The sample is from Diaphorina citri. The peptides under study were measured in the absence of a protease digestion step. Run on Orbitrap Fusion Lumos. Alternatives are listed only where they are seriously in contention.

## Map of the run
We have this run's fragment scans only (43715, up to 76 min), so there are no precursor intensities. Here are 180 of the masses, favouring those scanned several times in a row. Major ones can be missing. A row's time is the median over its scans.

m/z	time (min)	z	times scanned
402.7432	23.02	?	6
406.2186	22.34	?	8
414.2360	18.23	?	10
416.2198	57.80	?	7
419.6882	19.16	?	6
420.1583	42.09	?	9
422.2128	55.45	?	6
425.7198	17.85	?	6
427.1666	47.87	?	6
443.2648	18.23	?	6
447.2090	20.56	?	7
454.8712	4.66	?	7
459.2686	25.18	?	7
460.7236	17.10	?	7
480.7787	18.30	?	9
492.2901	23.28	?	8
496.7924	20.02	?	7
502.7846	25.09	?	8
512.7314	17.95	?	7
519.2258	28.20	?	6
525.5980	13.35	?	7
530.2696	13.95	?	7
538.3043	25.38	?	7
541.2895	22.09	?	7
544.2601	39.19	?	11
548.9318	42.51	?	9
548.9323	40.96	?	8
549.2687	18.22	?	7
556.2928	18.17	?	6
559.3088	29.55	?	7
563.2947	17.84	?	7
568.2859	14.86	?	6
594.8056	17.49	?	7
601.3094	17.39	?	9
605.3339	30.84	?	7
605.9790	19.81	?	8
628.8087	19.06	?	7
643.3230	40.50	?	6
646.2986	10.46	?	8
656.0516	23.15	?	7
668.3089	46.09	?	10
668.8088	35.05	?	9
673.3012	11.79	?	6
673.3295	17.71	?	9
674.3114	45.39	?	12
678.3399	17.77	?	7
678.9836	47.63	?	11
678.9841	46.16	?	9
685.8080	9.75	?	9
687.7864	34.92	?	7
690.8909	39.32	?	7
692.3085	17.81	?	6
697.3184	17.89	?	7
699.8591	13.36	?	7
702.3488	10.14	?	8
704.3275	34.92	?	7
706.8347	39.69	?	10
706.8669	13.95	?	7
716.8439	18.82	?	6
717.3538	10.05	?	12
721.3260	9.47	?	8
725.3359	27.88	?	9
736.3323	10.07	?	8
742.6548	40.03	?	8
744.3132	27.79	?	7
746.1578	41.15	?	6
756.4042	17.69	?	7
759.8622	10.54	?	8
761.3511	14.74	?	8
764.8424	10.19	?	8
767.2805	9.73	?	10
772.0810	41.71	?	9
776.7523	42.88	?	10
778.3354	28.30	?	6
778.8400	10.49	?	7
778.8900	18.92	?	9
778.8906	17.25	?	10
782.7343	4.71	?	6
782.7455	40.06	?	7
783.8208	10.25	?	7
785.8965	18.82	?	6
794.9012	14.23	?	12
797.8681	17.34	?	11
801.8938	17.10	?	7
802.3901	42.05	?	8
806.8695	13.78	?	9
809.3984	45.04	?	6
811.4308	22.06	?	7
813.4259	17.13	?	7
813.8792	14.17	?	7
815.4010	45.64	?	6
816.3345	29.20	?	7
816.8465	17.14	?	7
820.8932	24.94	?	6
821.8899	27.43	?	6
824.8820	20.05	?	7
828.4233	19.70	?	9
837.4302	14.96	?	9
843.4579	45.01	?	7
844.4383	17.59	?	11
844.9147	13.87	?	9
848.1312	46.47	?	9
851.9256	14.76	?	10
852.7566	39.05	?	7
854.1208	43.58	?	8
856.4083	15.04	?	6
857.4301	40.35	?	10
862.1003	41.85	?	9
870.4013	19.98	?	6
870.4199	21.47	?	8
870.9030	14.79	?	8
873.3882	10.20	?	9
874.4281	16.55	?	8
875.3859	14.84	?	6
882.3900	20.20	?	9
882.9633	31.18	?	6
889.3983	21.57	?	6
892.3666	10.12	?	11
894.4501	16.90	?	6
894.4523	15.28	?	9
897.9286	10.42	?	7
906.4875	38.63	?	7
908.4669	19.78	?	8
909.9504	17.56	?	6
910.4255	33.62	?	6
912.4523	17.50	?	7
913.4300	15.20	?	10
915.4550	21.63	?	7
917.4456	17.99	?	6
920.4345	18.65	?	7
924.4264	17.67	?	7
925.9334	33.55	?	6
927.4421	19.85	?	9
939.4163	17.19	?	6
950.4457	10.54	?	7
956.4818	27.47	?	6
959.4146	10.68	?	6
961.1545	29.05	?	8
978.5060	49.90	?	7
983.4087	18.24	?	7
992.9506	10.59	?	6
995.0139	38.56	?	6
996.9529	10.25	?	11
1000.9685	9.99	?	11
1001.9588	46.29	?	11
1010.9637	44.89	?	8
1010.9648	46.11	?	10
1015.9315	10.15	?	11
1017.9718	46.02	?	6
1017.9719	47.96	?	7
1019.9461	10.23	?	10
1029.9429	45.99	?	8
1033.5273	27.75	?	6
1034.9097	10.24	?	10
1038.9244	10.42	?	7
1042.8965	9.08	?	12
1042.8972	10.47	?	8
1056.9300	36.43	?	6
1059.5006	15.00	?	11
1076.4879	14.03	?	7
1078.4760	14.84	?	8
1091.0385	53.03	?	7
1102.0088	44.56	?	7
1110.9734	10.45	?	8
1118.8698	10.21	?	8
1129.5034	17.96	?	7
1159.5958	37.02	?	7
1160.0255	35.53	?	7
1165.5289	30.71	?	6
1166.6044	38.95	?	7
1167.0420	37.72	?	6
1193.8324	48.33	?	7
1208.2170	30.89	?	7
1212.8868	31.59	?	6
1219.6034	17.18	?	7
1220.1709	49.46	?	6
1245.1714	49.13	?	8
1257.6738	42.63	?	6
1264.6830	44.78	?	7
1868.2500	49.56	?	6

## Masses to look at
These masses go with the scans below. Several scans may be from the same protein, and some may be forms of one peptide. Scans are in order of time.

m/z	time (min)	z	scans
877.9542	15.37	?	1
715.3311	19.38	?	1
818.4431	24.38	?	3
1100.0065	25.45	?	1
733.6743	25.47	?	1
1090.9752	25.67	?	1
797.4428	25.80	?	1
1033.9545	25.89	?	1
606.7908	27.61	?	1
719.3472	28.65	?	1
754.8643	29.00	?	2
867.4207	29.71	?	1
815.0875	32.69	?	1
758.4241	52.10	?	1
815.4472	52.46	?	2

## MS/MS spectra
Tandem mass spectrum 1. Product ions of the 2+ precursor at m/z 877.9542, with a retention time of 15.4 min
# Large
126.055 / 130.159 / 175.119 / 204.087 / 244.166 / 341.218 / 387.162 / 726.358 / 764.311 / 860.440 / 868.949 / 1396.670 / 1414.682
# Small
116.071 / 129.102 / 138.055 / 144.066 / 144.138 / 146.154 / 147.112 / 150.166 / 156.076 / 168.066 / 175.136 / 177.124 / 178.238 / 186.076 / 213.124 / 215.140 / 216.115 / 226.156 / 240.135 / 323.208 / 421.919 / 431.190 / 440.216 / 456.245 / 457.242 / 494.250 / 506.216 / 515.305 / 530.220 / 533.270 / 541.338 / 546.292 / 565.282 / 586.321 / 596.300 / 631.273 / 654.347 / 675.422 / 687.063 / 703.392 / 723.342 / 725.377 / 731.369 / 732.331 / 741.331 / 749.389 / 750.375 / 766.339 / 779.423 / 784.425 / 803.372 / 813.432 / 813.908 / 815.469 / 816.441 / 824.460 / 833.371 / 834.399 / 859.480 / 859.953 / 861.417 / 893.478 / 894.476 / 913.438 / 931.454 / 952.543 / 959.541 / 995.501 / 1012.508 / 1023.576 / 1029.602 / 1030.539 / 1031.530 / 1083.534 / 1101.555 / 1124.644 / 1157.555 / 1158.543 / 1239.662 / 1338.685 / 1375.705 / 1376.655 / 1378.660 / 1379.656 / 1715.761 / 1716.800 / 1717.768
Top candidate: EKGSNDTAKVAPTDPPK (confident)
Source protein: Ribosome-binding protein 1-like (LOC113465340, A0A3Q0IXA3)
Peak assignments:
y1-H2O 129.102
y1 147.112
y2-H2O 226.156
b2-H2O 240.135
y2 244.166
y3-H2O 323.208
y3 341.218
y4 456.245
b6 631.273
y6 654.347
y7 725.377
y15^2 749.389
y16^2 813.432
y8 824.460
parent-H2O^2 868.949
b9-H2O 913.438
b9 931.454
y9 952.543
b10-H2O 1012.508
y10 1023.576
b11-H2O 1083.534
b11 1101.555
y11 1124.644
y12 1239.662
b14-H2O 1396.670
b14 1414.682

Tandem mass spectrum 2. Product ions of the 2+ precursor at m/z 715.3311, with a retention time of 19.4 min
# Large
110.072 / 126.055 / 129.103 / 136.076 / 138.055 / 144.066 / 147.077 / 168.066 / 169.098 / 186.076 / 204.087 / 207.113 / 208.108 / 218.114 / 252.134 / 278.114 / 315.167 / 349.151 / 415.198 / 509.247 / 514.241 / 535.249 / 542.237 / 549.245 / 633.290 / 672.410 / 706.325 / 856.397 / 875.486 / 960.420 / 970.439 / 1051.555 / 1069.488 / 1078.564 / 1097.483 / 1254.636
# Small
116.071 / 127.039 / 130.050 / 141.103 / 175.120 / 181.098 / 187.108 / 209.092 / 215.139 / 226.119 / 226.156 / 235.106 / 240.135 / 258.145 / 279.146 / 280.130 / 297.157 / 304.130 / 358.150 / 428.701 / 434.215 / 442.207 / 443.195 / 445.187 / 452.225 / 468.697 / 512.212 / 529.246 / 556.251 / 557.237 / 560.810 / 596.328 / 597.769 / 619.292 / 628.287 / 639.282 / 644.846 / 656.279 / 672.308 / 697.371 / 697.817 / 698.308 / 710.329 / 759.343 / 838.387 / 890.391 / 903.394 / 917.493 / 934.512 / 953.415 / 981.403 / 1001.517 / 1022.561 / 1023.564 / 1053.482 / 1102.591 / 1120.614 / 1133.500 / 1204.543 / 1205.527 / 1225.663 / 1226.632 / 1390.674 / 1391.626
Top candidate: QPAYNPSYGHPAQ (confident)
Source protein: Uncharacterized protein DDB_G0283357-like (LOC103507263, A0A1S3CXR9)
Peak assignments:
Imm-H 110.072
y1-NH3 130.050
Imm-Y 136.076
y1 147.077
b2-H2O 208.108
b2-NH3 209.092
y2 218.114
b2 226.119
b3-H2O 279.146
b3-NH3 280.130
b3 297.157
y3 315.167
int AYN 349.151
int YGH 358.150
y8^2 428.701
y4-H2O 434.215
b4-H2O 442.207
b4-NH3 443.195
int SYGH 445.187
y4 452.225
y5 509.247
int PSYGH 542.237
b10-H2O^2 549.245
b5-H2O 556.251
b5-NH3 557.237
b11-H2O^2 597.769
b12-H2O^2 633.290
y6 672.308
parent-H2O^2 706.325
y7 759.343
y8-H2O 838.387
y8 856.397
b8-H2O 903.394
y9-NH3 953.415
b9-H2O 960.420
y9 970.439
b10-H2O 1097.483
y10 1133.500
y11 1204.543

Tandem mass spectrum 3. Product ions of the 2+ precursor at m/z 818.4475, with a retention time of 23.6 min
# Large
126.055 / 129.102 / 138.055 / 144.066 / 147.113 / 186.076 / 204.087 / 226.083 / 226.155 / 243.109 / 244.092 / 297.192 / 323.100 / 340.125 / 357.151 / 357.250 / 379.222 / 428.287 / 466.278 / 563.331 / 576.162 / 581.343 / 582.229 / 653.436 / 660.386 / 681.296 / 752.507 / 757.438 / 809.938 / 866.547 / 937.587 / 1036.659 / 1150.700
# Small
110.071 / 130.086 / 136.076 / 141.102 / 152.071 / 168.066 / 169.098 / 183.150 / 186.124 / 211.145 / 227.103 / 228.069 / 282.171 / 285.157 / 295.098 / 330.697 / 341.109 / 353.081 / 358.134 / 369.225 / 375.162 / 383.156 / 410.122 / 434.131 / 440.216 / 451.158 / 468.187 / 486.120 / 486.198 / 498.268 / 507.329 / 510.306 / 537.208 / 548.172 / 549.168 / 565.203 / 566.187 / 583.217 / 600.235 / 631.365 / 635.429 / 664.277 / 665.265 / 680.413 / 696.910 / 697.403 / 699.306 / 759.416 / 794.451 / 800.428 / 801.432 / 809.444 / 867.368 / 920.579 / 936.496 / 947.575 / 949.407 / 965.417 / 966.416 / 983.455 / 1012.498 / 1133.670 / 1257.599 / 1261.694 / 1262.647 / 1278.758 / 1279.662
Top candidate: ENNQNVANVPKAPIK (confident)
Source protein: Ribosome-binding protein 1-like (LOC113465340, A0A3Q0IXA3)
Peak assignments:
y1-H2O 129.102
y1-NH3 130.086
int AP-CO 141.102
y1 147.113
int AP 169.098
int PI-CO 183.150
int PI 211.145
b2-H2O 226.083
int PK 226.155
int NQ 243.109
b2 244.092
int NVA 285.157
int PKA 297.192
b3-H2O 340.125
b3-NH3 341.109
int NNQ 357.151
y3 357.250
b3 358.134
y4 428.287
b4-H2O 468.187
b4 486.198
int PKAPI 507.329
b5-H2O 582.229
b5-NH3 583.217
b5 600.235
y12-NH3^2 631.365
y6 653.436
b6-H2O 681.296
y13^2 696.910
b6 699.306
y7 752.507
parent-H2O^2 809.444
parent-NH3^2 809.938
y8 866.547
b8-NH3 867.368
y9 937.587
b9-NH3 966.416
b9 983.455
y10 1036.659
y11-NH3 1133.670
y11 1150.700
y12 1278.758
b12 1279.662

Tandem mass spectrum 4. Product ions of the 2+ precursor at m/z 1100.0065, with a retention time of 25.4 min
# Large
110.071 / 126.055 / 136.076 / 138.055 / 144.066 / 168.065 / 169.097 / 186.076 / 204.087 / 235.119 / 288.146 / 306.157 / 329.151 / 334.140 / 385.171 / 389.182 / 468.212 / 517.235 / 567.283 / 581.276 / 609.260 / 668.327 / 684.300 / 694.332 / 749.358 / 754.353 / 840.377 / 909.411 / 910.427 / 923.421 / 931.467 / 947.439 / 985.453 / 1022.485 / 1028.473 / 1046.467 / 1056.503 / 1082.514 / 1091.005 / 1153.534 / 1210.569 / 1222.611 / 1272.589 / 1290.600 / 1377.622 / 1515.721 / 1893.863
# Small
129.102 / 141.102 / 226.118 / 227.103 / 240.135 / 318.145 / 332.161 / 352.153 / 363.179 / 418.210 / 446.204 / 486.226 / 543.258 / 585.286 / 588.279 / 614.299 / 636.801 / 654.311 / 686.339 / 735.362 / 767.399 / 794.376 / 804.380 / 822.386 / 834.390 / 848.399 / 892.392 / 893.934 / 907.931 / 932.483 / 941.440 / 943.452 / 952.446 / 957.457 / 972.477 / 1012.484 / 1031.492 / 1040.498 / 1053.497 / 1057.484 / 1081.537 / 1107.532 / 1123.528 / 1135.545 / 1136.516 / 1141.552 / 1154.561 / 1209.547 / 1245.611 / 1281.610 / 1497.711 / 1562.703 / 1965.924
Top candidate: HPAPAYGQPAYHPQPGYAGYG (confident)
Source protein: Uncharacterized protein DDB_G0283357-like (LOC103507263, A0A1S3CXR9)
Peak assignments:
Imm-H 110.071
Imm-Y 136.076
int PA-CO 141.102
int PA 169.097
int QP 226.118
b2 235.119
int APA 240.135
b3-H2O 288.146
b3 306.157
int PGY 318.145
int PAY 332.161
int HPQ 363.179
int PAYG 389.182
int YGQP 446.204
int PQPGY 543.258
int PAYGQP 614.299
b12-H2O^2 636.801
y7 684.300
b7 694.332
b14-H2O^2 749.358
b8-H2O 804.380
b8 822.386
y9-NH3 892.392
b17-H2O^2 907.931
y9 909.411
b18-H2O^2 943.452
y18^2 947.439
b18^2 952.446
b10-H2O 972.477
y20^2 1031.492
y10 1046.467
b20-H2O^2 1053.497
parent-H2O^2 1091.005
b11-H2O 1135.545
b11-NH3 1136.516
b11 1153.534
y11 1209.547
b12-H2O 1272.589
b12 1290.600
y13 1377.622
b14-H2O 1497.711
b14 1515.721
y15 1562.703
y18 1893.863

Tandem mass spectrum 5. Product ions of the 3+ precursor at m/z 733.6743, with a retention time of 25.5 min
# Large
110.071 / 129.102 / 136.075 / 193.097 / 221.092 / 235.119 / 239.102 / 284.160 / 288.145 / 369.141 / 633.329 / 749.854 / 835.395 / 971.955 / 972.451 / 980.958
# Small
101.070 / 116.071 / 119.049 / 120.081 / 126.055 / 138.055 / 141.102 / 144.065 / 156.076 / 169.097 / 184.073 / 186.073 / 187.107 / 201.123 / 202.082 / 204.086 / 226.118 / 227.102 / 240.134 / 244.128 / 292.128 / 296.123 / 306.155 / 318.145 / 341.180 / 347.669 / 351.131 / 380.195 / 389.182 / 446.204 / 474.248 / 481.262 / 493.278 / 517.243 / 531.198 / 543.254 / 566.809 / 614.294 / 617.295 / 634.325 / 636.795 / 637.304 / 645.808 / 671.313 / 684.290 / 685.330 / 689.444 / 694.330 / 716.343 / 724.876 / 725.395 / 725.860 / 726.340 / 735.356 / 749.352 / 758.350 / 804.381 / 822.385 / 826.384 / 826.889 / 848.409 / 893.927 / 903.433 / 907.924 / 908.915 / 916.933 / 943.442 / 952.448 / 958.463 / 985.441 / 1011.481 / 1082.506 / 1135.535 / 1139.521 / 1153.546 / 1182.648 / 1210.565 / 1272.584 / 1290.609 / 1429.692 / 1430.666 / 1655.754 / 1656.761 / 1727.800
Same neutral mass as scan 4, in a different charge state and at about the same time. Recurring here: scan 4's b2, b3, b7, b8, b11, b12, b18^2 and y7.
Top candidate: HPAPAYGQPAYHPQPGYAGYG (confident)
Source protein: Uncharacterized protein DDB_G0283357-like (LOC103507263, A0A1S3CXR9)
Peak assignments:
Imm-Q 101.070
Imm-H 110.071
Imm-Y 136.075
int PA-CO 141.102
int PA 169.097
y2-H2O 221.092
int QP 226.118
b2 235.119
y2 239.102
int APA 240.134
b3-H2O 288.145
int AYG 292.128
y3 296.123
b3 306.155
int PGY 318.145
b7^2 347.669
int PQPG 380.195
int PAYG 389.182
int YGQP 446.204
b5 474.248
int PAYGQ 517.243
int PQPGY 543.254
int PAYGQP 614.294
b12-H2O^2 636.795
b6 637.304
b12^2 645.808
y7 684.290
b13-H2O^2 685.330
b7 694.330
b14-H2O^2 749.352
b14-NH3^2 749.854
b14^2 758.350
b8-H2O 804.381
b8 822.385
b16-H2O^2 826.384
b16-NH3^2 826.889
b16^2 835.395
b17-H2O^2 907.924
b17^2 916.933
b18-H2O^2 943.442
b18^2 952.448
b19-H2O^2 971.955
b10-H2O 972.451
b19^2 980.958
b11-H2O 1135.535
b11 1153.546
b12-H2O 1272.584
b12 1290.609

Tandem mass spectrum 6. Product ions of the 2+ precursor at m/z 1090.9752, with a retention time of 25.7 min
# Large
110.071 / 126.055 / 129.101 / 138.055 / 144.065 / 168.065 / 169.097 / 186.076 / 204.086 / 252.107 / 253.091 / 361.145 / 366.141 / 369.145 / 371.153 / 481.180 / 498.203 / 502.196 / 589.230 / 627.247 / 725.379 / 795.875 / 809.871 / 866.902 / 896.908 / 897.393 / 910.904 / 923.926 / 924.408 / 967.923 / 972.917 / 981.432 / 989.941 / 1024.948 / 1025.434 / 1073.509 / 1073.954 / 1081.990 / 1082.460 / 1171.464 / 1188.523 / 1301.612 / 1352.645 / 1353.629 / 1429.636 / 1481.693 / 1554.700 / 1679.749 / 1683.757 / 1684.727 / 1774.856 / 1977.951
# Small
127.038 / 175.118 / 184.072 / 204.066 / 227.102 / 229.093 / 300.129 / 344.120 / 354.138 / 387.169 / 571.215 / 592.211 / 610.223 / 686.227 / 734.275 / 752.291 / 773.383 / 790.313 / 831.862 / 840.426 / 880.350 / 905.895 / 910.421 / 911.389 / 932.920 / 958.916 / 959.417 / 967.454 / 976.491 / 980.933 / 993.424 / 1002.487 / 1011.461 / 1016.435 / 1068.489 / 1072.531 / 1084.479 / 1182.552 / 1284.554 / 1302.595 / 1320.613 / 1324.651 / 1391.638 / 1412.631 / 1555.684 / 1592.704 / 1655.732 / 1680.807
Top candidate: SDPAMSYQIGRNAYEHNNN (confident)
Source protein: Short neuropeptide F-like (LOC103520612, A0A1S3DKV2)
Peak assignments:
Imm-H 110.071
int PA 169.097
y2-H2O 229.093
int HN 252.107
y3-NH3 344.120
y3 361.145
b4 371.153
int PAMS 387.169
y4-NH3 481.180
y4 498.203
b5 502.196
b6-H2O 571.215
b6 589.230
y5-NH3 610.223
y5 627.247
b7-H2O 734.275
b7 752.291
y6 790.313
y14-NH3^2 831.862
b8 880.350
y15-H2O^2 896.908
y15-NH3^2 897.393
y15^2 905.895
b16^2 910.904
y16-NH3^2 932.920
b17-H2O^2 958.916
b17-NH3^2 959.417
b17^2 967.923
y17-H2O^2 980.933
y17-NH3^2 981.432
y17^2 989.941
b9 993.424
b18-NH3^2 1016.435
b18^2 1024.948
parent-NH3^2 1082.460
y10 1188.523
y11-NH3 1284.554
y11 1301.612
b12-H2O 1302.595
b12 1320.613
b13 1391.638
y12-NH3 1412.631
y12 1429.636
b14 1554.700
y13 1592.704
y14 1679.749
b15 1683.757

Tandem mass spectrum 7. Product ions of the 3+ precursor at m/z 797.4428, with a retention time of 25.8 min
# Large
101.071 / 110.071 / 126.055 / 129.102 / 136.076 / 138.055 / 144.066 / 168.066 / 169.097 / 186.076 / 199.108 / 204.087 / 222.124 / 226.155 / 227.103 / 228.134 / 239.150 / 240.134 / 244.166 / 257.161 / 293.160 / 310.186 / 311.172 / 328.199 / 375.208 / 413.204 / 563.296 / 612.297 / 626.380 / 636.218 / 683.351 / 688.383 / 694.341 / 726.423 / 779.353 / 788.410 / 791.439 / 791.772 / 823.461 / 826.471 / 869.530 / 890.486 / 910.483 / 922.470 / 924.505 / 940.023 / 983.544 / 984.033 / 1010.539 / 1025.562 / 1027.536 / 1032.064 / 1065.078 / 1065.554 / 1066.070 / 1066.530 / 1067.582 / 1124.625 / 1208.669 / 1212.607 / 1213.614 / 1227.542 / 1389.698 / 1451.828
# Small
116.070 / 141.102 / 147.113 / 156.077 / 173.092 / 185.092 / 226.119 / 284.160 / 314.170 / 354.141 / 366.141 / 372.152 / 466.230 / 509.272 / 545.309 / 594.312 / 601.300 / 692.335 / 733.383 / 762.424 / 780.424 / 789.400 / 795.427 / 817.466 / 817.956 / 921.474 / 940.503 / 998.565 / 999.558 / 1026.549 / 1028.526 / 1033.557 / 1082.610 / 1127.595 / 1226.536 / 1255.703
Top candidate: QKAPSVEQAPVKEEPKVAVMPK (confident)
Source protein: Ribosome-binding protein 1-like (LOC113465340, A0A3Q0IXA3)
Peak assignments:
a1 101.071
y1-H2O 129.102
int AP-CO 141.102
y1 147.113
int AP 169.097
int PS 185.092
int EP-CO 199.108
y2-H2O 226.155
int EP 227.103
b2-H2O 239.150
b2-NH3 240.134
y2 244.166
b2 257.161
int PSV 284.160
b3-H2O 310.186
b3-NH3 311.172
b3 328.199
y3 375.208
int PSVE 413.204
y5 545.309
int PSVEQA 612.297
y19^3 688.383
y13^2 726.423
parent-H2O^3 791.439
parent-NH3^3 791.772
y8 869.530
y16^2 890.486
b9-H2O 921.474
b9-NH3 922.470
y17^2 940.023
y18^2 983.544
y9 998.565
b19-H2O^2 999.558
y19^2 1032.064
b20-H2O^2 1065.078
y20^2 1067.582
y11 1255.703
y13 1451.828

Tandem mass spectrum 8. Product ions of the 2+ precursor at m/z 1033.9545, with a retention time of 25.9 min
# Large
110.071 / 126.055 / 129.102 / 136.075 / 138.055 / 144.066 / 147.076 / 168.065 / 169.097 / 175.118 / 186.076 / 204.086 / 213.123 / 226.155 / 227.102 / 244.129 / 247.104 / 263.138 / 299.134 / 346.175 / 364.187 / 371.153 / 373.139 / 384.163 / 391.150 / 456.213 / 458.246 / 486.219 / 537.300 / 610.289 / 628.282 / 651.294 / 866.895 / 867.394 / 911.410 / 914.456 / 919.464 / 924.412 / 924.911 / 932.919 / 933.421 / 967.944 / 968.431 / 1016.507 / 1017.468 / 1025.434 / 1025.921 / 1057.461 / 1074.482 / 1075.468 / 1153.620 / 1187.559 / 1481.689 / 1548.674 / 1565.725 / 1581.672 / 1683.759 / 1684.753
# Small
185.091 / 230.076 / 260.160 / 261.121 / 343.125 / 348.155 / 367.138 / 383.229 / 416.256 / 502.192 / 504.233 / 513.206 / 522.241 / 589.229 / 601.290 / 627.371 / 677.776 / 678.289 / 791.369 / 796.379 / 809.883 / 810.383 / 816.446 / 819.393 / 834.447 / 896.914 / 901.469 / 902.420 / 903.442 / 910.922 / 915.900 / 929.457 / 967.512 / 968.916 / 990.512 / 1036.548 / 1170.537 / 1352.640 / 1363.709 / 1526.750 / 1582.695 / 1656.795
Against scan 6, the neutral mass is about 114.04 Da lighter. Recurring here: that scan's b4, b5, b6, b15, b16^2 and b17^2. Moved by the same mass: scan 6's y3 to 247.104 (y2 here), y4 to 384.163 (y3 here), y5 to 513.206 (y4 here), y10 to 1074.482 (y9 here), y11 to 1187.559 (y10 here).
Top candidate: SDPAMSYQIGRNAYEHNN (confident)
Source protein: Short neuropeptide F-like (LOC103520612, A0A1S3DKV2)
Peak assignments:
Imm-H 110.071
Imm-Y 136.075
y2-NH3 230.076
y2 247.104
y3-NH3 367.138
b4 371.153
y3 384.163
b5 502.192
y4 513.206
b6 589.229
int PAMSYQ 678.289
b16^2 910.922
y16-NH3^2 924.412
y16-NH3^2+i 924.911
y16^2 932.919
y16^2+i 933.421
b17^2 967.944
y8 1017.468
parent-NH3^2 1025.434
y9-NH3 1057.461
y9 1074.482
y10-NH3 1170.537
y10 1187.559
y13-NH3 1548.674
y13 1565.725
b15 1683.759
b15+i 1684.753

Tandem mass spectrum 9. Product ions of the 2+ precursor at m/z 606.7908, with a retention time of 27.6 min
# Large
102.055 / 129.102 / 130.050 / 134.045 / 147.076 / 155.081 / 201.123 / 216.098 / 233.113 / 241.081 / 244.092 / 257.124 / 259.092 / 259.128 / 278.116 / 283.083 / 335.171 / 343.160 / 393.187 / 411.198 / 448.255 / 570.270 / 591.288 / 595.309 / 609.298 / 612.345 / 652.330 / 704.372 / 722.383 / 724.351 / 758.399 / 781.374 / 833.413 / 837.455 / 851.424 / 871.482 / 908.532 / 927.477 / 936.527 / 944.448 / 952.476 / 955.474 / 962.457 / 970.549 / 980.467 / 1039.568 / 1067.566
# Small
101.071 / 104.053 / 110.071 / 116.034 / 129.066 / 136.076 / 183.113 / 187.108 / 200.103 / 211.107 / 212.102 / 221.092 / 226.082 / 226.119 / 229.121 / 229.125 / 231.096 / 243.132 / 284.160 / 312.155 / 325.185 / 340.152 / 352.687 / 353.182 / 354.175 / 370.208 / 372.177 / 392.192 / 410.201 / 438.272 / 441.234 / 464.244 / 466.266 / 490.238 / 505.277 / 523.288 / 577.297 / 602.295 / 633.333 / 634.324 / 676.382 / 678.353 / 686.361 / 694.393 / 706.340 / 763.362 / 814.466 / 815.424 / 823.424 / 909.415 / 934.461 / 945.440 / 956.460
Top candidate: AGAGPGPTIEEVD (confident)
Source protein: Heat shock 70 kDa protein cognate 4 (LOC103522980, A0A1S3DSA6)
Peak assignments:
a2 101.071
Imm-E 102.055
y1-H2O 116.034
b2 129.066
y1 134.045
b3 200.103
int GPG 212.102
int AGP 226.119
y2 233.113
b4 257.124
int PGPT 353.182
b5 354.175
int IEE 372.177
b6-H2O 393.187
b6 411.198
int PTIE 441.234
int PGPTI 466.266
b7-H2O 490.238
b8-H2O 591.288
int PGPTIE 595.309
b8 609.298
b9-H2O 704.372
b9 722.383
a10 823.424
b10-H2O 833.413
b10 851.424
a11 952.476
y9 956.460
b11-H2O 962.457
b11 980.467

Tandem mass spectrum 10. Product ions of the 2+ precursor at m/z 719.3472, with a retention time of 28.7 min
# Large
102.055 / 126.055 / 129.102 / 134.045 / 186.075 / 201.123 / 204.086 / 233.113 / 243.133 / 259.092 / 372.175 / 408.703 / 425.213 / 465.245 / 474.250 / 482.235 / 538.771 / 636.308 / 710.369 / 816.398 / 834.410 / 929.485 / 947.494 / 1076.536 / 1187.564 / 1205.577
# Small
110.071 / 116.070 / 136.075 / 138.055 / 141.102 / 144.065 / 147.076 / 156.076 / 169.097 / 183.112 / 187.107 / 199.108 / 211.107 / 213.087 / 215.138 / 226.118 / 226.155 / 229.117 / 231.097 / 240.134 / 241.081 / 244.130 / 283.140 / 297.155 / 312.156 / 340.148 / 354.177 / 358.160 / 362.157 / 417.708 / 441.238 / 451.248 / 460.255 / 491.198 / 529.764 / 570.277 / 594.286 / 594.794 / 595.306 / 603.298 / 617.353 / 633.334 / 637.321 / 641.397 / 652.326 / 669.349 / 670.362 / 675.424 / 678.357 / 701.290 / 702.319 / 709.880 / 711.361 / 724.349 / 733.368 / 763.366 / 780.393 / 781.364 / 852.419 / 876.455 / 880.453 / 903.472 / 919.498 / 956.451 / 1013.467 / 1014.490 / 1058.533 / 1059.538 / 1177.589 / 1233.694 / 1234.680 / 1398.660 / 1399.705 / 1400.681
Relative to scan 9, the neutral mass is about 225.11 Da heavier. The peaks in common include that scan's y1, y2 and y9. Shifted by that mass: scan 9's b2 to 354.177 (b5 here), b3 to 425.213 (b6 here), b4 to 482.235 (b7 here), b6 to 636.308 (b9 here), b8 to 834.410 (b11 here).
Top candidate: APGAGAGPGPTIEEVD (probable)
Source protein: Heat shock 70 kDa protein cognate 4 (LOC103522980, A0A1S3DSA6)
Peak assignments:
Imm-E 102.055
y1 134.045
a2 141.102
b2 169.097
int PT 199.108
int EV-CO 201.123
int EV-H2O 211.107
int TI 215.138
b3 226.118
int EV 229.117
int EE-CO 231.097
y2 233.113
int EE-H2O 241.081
int IE 243.133
int EE 259.092
int PGAG 283.140
b4 297.155
int EEV-H2O 340.148
b5 354.177
int EEV 358.160
y3 362.157
int IEE 372.175
b6 425.213
b7 482.235
y4 491.198
int PTIEE 570.277
int PGPTIE 595.306
b9 636.308
int PTIEEV 669.349
b10 733.368
b11-H2O 816.398
b11 834.410
a12 919.498
b12-H2O 929.485
b12 947.494
y9 956.451
y10 1013.467
b13-H2O 1058.533
b13-H2O+i 1059.538
b13 1076.536
a14 1177.589
b14-H2O 1187.564
b14 1205.577

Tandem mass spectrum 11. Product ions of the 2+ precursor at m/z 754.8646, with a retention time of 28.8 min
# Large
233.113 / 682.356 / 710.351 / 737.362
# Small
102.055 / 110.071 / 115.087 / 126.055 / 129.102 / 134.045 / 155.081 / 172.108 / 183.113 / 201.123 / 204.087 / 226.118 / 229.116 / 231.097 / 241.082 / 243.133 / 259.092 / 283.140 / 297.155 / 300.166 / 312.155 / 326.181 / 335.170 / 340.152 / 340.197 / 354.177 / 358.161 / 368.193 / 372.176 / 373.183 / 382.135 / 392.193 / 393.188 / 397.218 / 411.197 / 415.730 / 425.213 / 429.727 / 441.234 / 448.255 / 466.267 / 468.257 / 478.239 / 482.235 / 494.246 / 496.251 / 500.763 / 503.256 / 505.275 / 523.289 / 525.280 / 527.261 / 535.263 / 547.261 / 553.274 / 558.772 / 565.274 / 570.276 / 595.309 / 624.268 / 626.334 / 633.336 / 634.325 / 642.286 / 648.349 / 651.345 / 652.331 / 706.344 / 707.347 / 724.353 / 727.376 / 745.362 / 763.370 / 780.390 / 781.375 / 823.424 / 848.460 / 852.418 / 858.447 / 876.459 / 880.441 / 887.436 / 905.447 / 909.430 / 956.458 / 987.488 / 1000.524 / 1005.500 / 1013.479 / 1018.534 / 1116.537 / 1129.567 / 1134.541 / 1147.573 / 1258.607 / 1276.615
Relative to scan 10, this peptide measures about 71.03 Da heavier. Recurring here: that scan's y1, y2, y9 and y10. Moved by the same mass: scan 10's b3 to 297.155 (b4 here), b4 to 368.193 (b5 here), b5 to 425.213 (b6 here), b6 to 496.251 (b7 here), b7 to 553.274 (b8 here).
Top candidate: AAPGAGAGPGPTIEEVD (confident)
Source protein: Heat shock 70 kDa protein cognate 4 (LOC103522980, A0A1S3DSA6)
Peak assignments:
Imm-E 102.055
a2 115.087
y1 134.045
y2 233.113
b4 297.155
a5 340.197
b5 368.193
a6 397.218
b6 425.213
a7 468.257
b7-H2O 478.239
b7 496.251
a8 525.280
b8-H2O 535.263
b8 553.274
b10 707.347
b12-H2O 887.436
b12 905.447
y9 956.458
b13-H2O 1000.524
y10 1013.479
b13 1018.534
b14-H2O 1129.567
b14 1147.573
b15-H2O 1258.607
b15 1276.615

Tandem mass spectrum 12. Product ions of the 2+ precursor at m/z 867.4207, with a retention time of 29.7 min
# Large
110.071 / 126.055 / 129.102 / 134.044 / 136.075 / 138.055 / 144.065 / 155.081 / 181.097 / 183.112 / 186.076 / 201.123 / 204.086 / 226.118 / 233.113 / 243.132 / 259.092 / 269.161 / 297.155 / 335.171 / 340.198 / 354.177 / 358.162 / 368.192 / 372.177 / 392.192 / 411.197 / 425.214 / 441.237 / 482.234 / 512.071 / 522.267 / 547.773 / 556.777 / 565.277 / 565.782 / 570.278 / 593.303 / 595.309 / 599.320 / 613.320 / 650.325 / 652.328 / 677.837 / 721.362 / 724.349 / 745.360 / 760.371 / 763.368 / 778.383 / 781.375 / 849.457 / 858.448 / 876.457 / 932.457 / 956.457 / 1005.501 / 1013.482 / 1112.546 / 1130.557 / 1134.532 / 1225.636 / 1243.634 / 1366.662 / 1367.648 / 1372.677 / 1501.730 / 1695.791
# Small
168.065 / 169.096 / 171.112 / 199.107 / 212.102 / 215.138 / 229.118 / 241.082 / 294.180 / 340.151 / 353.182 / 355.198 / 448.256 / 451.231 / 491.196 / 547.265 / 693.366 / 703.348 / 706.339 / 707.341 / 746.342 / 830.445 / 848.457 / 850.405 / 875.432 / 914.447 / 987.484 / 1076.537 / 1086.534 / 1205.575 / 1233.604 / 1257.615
Compared with scan 11, this peptide measures about 225.11 Da heavier. The peaks in common include scan 11's y1, y2, y9 and y10. Shifted by that mass: scan 11's b4 to 522.267 (b7 here), b5 to 593.303 (b8 here), b6 to 650.325 (b9 here), b7 to 721.362 (b10 here), b8 to 778.383 (b11 here).
Top candidate: APGAAPGAGAGPGPTIEEVD (confident)
Source protein: Heat shock 70 kDa protein cognate 4 (LOC103522980, A0A1S3DSA6)
Peak assignments:
y1 134.044
int PG 155.081
b2 169.096
int PT-CO 171.112
int PT-H2O 181.097
int PT 199.107
int EV-CO 201.123
int GPG 212.102
int TI 215.138
b3 226.118
int EV 229.118
y2 233.113
int EE-H2O 241.082
int IE 243.132
int EE 259.092
a4 269.161
b4 297.155
int EEV-H2O 340.151
a5 340.198
int PGPT 353.182
int PGAGA 354.177
int EEV 358.162
b5 368.192
int IEE 372.177
int PGAGAG 411.197
int PTIE 441.237
int PGAAPG 451.231
y4 491.196
b7 522.267
int PTIEE 570.278
b8 593.303
int PGPTIE 595.309
b9 650.325
a10 693.366
b10-H2O 703.348
b10 721.362
b11-H2O 760.371
b11 778.383
b12 875.432
b13-H2O 914.447
b13 932.457
y9 956.457
y10 1013.482
b15-H2O 1112.546
b15 1130.557
b16-H2O 1225.636
b16 1243.634
b17 1372.677
b18 1501.730

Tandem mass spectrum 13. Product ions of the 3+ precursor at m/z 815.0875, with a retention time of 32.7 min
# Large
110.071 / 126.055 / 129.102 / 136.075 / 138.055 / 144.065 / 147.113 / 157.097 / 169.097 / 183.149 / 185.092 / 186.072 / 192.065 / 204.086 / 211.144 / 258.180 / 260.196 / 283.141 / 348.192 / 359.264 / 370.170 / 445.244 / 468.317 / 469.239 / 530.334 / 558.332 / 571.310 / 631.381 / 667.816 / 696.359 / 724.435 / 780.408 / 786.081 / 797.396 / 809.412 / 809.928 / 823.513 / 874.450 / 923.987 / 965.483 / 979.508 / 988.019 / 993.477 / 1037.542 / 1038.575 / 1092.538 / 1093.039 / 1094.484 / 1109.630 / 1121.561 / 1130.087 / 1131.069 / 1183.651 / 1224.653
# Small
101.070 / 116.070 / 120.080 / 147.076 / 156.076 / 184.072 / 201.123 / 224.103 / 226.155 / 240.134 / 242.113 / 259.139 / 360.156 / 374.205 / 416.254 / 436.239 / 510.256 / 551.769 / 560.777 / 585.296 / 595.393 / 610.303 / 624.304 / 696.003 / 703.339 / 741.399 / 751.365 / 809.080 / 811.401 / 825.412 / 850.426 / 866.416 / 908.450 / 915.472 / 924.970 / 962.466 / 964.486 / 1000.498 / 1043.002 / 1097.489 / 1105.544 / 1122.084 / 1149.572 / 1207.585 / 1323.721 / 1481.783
Top candidate: SPGQVQVEHGTVDASQVEHVVLK (confident)
Source protein: Pleckstrin homology domain-containing family J member 1 (LOC103513128, A0A1S3D941)
Peak assignments:
Imm-Q 101.070
Imm-H 110.071
y1-H2O 129.102
y1 147.113
a2 157.097
b2 185.092
b3-H2O 224.103
b3 242.113
y2 260.196
int PGQ 283.141
y3 359.264
b4 370.170
b5 469.239
b10^2 510.256
b11-H2O^2 551.769
b11^2 560.777
y5 595.393
b12^2 610.303
b13^2 667.816
b7 696.359
b14^2 703.339
y6 724.435
y14^2 741.399
y22^3 786.081
parent-H2O^3 809.080
parent-NH3^3 809.412
y15^2 809.928
y7 823.513
b8 825.412
y16^2 874.450
y17-NH3^2 915.472
y17^2 923.987
b9 962.466
y18-NH3^2 979.508
y18^2 988.019
b19^2 993.477
y19^2 1037.542
y9 1038.575
b20^2 1043.002
b21^2 1092.538
b21^2+i 1093.039
y10 1109.630
y21-NH3^2 1121.561
y21^2 1130.087
y11 1224.653
y12 1323.721
y14 1481.783

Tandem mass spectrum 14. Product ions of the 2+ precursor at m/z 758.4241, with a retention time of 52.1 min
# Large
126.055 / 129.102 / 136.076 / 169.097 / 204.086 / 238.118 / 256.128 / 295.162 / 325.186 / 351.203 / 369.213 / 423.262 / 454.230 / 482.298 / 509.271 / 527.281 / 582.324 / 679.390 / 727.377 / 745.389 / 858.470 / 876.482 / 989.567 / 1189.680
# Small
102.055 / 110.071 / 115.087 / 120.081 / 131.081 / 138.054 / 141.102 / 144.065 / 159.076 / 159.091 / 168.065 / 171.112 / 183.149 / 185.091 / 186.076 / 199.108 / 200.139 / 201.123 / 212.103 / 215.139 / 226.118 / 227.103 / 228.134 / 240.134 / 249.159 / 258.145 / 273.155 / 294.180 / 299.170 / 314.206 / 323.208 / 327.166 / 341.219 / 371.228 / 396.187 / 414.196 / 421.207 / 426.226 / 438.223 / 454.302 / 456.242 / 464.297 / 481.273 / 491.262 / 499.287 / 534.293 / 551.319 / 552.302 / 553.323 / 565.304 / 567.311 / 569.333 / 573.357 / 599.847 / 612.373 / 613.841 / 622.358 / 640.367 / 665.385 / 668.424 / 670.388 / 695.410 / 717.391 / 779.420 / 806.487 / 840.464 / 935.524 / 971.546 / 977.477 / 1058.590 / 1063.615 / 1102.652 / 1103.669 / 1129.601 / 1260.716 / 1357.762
Top candidate: ASPASLIPNIEKYL (confident)
Source protein: Glutathione peroxidase (LOC103505868, A0A1S3CVB6)
Peak assignments:
Imm-E 102.055
a2 131.081
Imm-Y 136.076
int PA-CO 141.102
b2 159.076
int PA 169.097
int SP 185.091
int SL 201.123
int PN 212.103
a3 228.134
b3-H2O 238.118
int EK-H2O 240.134
b3 256.128
int EK 258.145
y2 295.162
a4 299.170
int SLI 314.206
int IPN 325.186
b4 327.166
int PASL 369.213
int IEK 371.228
b5-H2O 396.187
b5 414.196
int EKY 421.207
y3 423.262
int PNIE 454.230
int PASLI 482.298
a6 499.287
b6-H2O 509.271
b6 527.281
y4-H2O 534.293
y4 552.302
int PNIEK 582.324
a7 612.373
b7-H2O 622.358
b7 640.367
y5 665.385
y12-H2O^2 670.388
y12^2 679.390
int PNIEKY 745.389
y6 779.420
y7-H2O 858.470
y7 876.482
y8-H2O 971.546
y8 989.567
y9 1102.652
y10 1189.680
y11 1260.716
y12 1357.762

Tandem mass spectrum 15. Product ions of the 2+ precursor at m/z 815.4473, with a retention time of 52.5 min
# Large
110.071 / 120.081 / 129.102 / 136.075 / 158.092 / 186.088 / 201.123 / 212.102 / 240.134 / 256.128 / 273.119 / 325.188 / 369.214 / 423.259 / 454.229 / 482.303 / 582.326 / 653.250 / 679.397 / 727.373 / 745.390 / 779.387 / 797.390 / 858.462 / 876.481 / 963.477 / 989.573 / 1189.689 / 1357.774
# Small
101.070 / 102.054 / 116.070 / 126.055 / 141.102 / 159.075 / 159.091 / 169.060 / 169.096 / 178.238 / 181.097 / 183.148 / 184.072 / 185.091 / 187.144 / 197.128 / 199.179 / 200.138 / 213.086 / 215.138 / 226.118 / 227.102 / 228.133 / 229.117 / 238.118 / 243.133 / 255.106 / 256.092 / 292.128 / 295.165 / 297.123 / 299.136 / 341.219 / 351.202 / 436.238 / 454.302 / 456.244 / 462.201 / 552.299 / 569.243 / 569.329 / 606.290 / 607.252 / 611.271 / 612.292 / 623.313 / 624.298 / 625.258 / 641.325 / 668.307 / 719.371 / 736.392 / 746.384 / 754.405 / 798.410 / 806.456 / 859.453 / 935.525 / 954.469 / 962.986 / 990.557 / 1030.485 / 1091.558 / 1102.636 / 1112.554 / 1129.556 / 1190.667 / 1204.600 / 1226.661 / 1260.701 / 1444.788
Relative to scan 14, the neutral mass is about 114.05 Da heavier. Shared peaks include that scan's y4, y7, y8, y9, y10, y11, y12 and y12^2. Shifted by that mass: that scan's b2 to 273.119 (b3 here), b6 to 641.325 (b7 here), b7 to 754.405 (b8 here).
Top candidate: NASPASLIPNIEKYL (confident)
Source protein: Glutathione peroxidase (LOC103505868, A0A1S3CVB6)
Peak assignments:
Imm-E 102.054
Imm-Y 136.075
a2 158.092
b2-NH3 169.060
b2 186.088
int ASP-H2O 238.118
b3-H2O 255.106
b3-NH3 256.092
int ASP 256.128
b3 273.119
y2 295.165
int IPN 325.188
int PASL 369.214
y3 423.259
int PNIE 454.229
y4 552.299
int PNIEK 582.326
b7-H2O 623.313
b7-NH3 624.298
b7 641.325
y12^2 679.397
b8-H2O 736.392
int PNIEKY 745.390
b8 754.405
parent-H2O^2 806.456
y7-H2O 858.462
y7-NH3 859.453
y7 876.481
y8 989.573
y9 1102.636
y10 1189.689
y11 1260.701
y12 1357.774
y13 1444.788

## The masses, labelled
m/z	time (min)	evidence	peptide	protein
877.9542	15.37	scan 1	EKGSNDTAKVAPTDPPK	Ribosome-binding protein 1-like (A0A3Q0IXA3)
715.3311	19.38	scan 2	QPAYNPSYGHPAQ	Uncharacterized protein DDB_G0283357-like (A0A1S3CXR9)
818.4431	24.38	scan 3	ENNQNVANVPKAPIK	Ribosome-binding protein 1-like (A0A3Q0IXA3)
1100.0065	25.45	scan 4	HPAPAYGQPAYHPQPGYAGYG	Uncharacterized protein DDB_G0283357-like (A0A1S3CXR9)
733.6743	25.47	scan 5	HPAPAYGQPAYHPQPGYAGYG	Uncharacterized protein DDB_G0283357-like (A0A1S3CXR9)
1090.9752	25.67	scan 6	SDPAMSYQIGRNAYEHNNN	Short neuropeptide F-like (A0A1S3DKV2)
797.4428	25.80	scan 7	QKAPSVEQAPVKEEPKVAVMPK	Ribosome-binding protein 1-like (A0A3Q0IXA3)
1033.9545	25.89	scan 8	SDPAMSYQIGRNAYEHNN	Short neuropeptide F-like (A0A1S3DKV2)
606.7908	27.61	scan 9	AGAGPGPTIEEVD	Heat shock 70 kDa protein cognate 4 (A0A1S3DSA6)
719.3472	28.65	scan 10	APGAGAGPGPTIEEVD	Heat shock 70 kDa protein cognate 4 (A0A1S3DSA6)
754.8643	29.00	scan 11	AAPGAGAGPGPTIEEVD	Heat shock 70 kDa protein cognate 4 (A0A1S3DSA6)
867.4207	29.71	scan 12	APGAAPGAGAGPGPTIEEVD	Heat shock 70 kDa protein cognate 4 (A0A1S3DSA6)
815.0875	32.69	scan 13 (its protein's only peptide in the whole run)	SPGQVQVEHGTVDASQVEHVVLK	Pleckstrin homology domain-containing family J member 1 (A0A1S3D941) (rests on one peptide)
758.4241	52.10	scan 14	ASPASLIPNIEKYL	Glutathione peroxidase (A0A1S3CVB6)
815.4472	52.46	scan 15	NASPASLIPNIEKYL	Glutathione peroxidase (A0A1S3CVB6)

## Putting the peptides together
- Scans 1, 3 and 7: 3 peptides of Ribosome-binding protein 1-like (LOC113465340, A0A3Q0IXA3). These scans cover residues 184-215 and 251-272 of its 427 residues.
- Scans 2, 4 and 5: 2 peptides of Uncharacterized protein DDB_G0283357-like (LOC103507263, A0A1S3CXR9). These scans cover residues 124-136 and 143-163 of its 306 residues.
- Scans 6 and 8: 2 peptides of Short neuropeptide F-like (LOC103520612, A0A1S3DKV2). These scans cover residues 78-96 of its 110 residues.
- Scans 9, 10, 11 and 12: 4 peptides of Heat shock 70 kDa protein cognate 4 (LOC103522980, A0A1S3DSA6). These scans cover residues 310-329 of its 329 residues.
- Scans 14 and 15: 2 peptides of Glutathione peroxidase (LOC103505868, A0A1S3CVB6). These scans cover residues 152-166 of its 166 residues.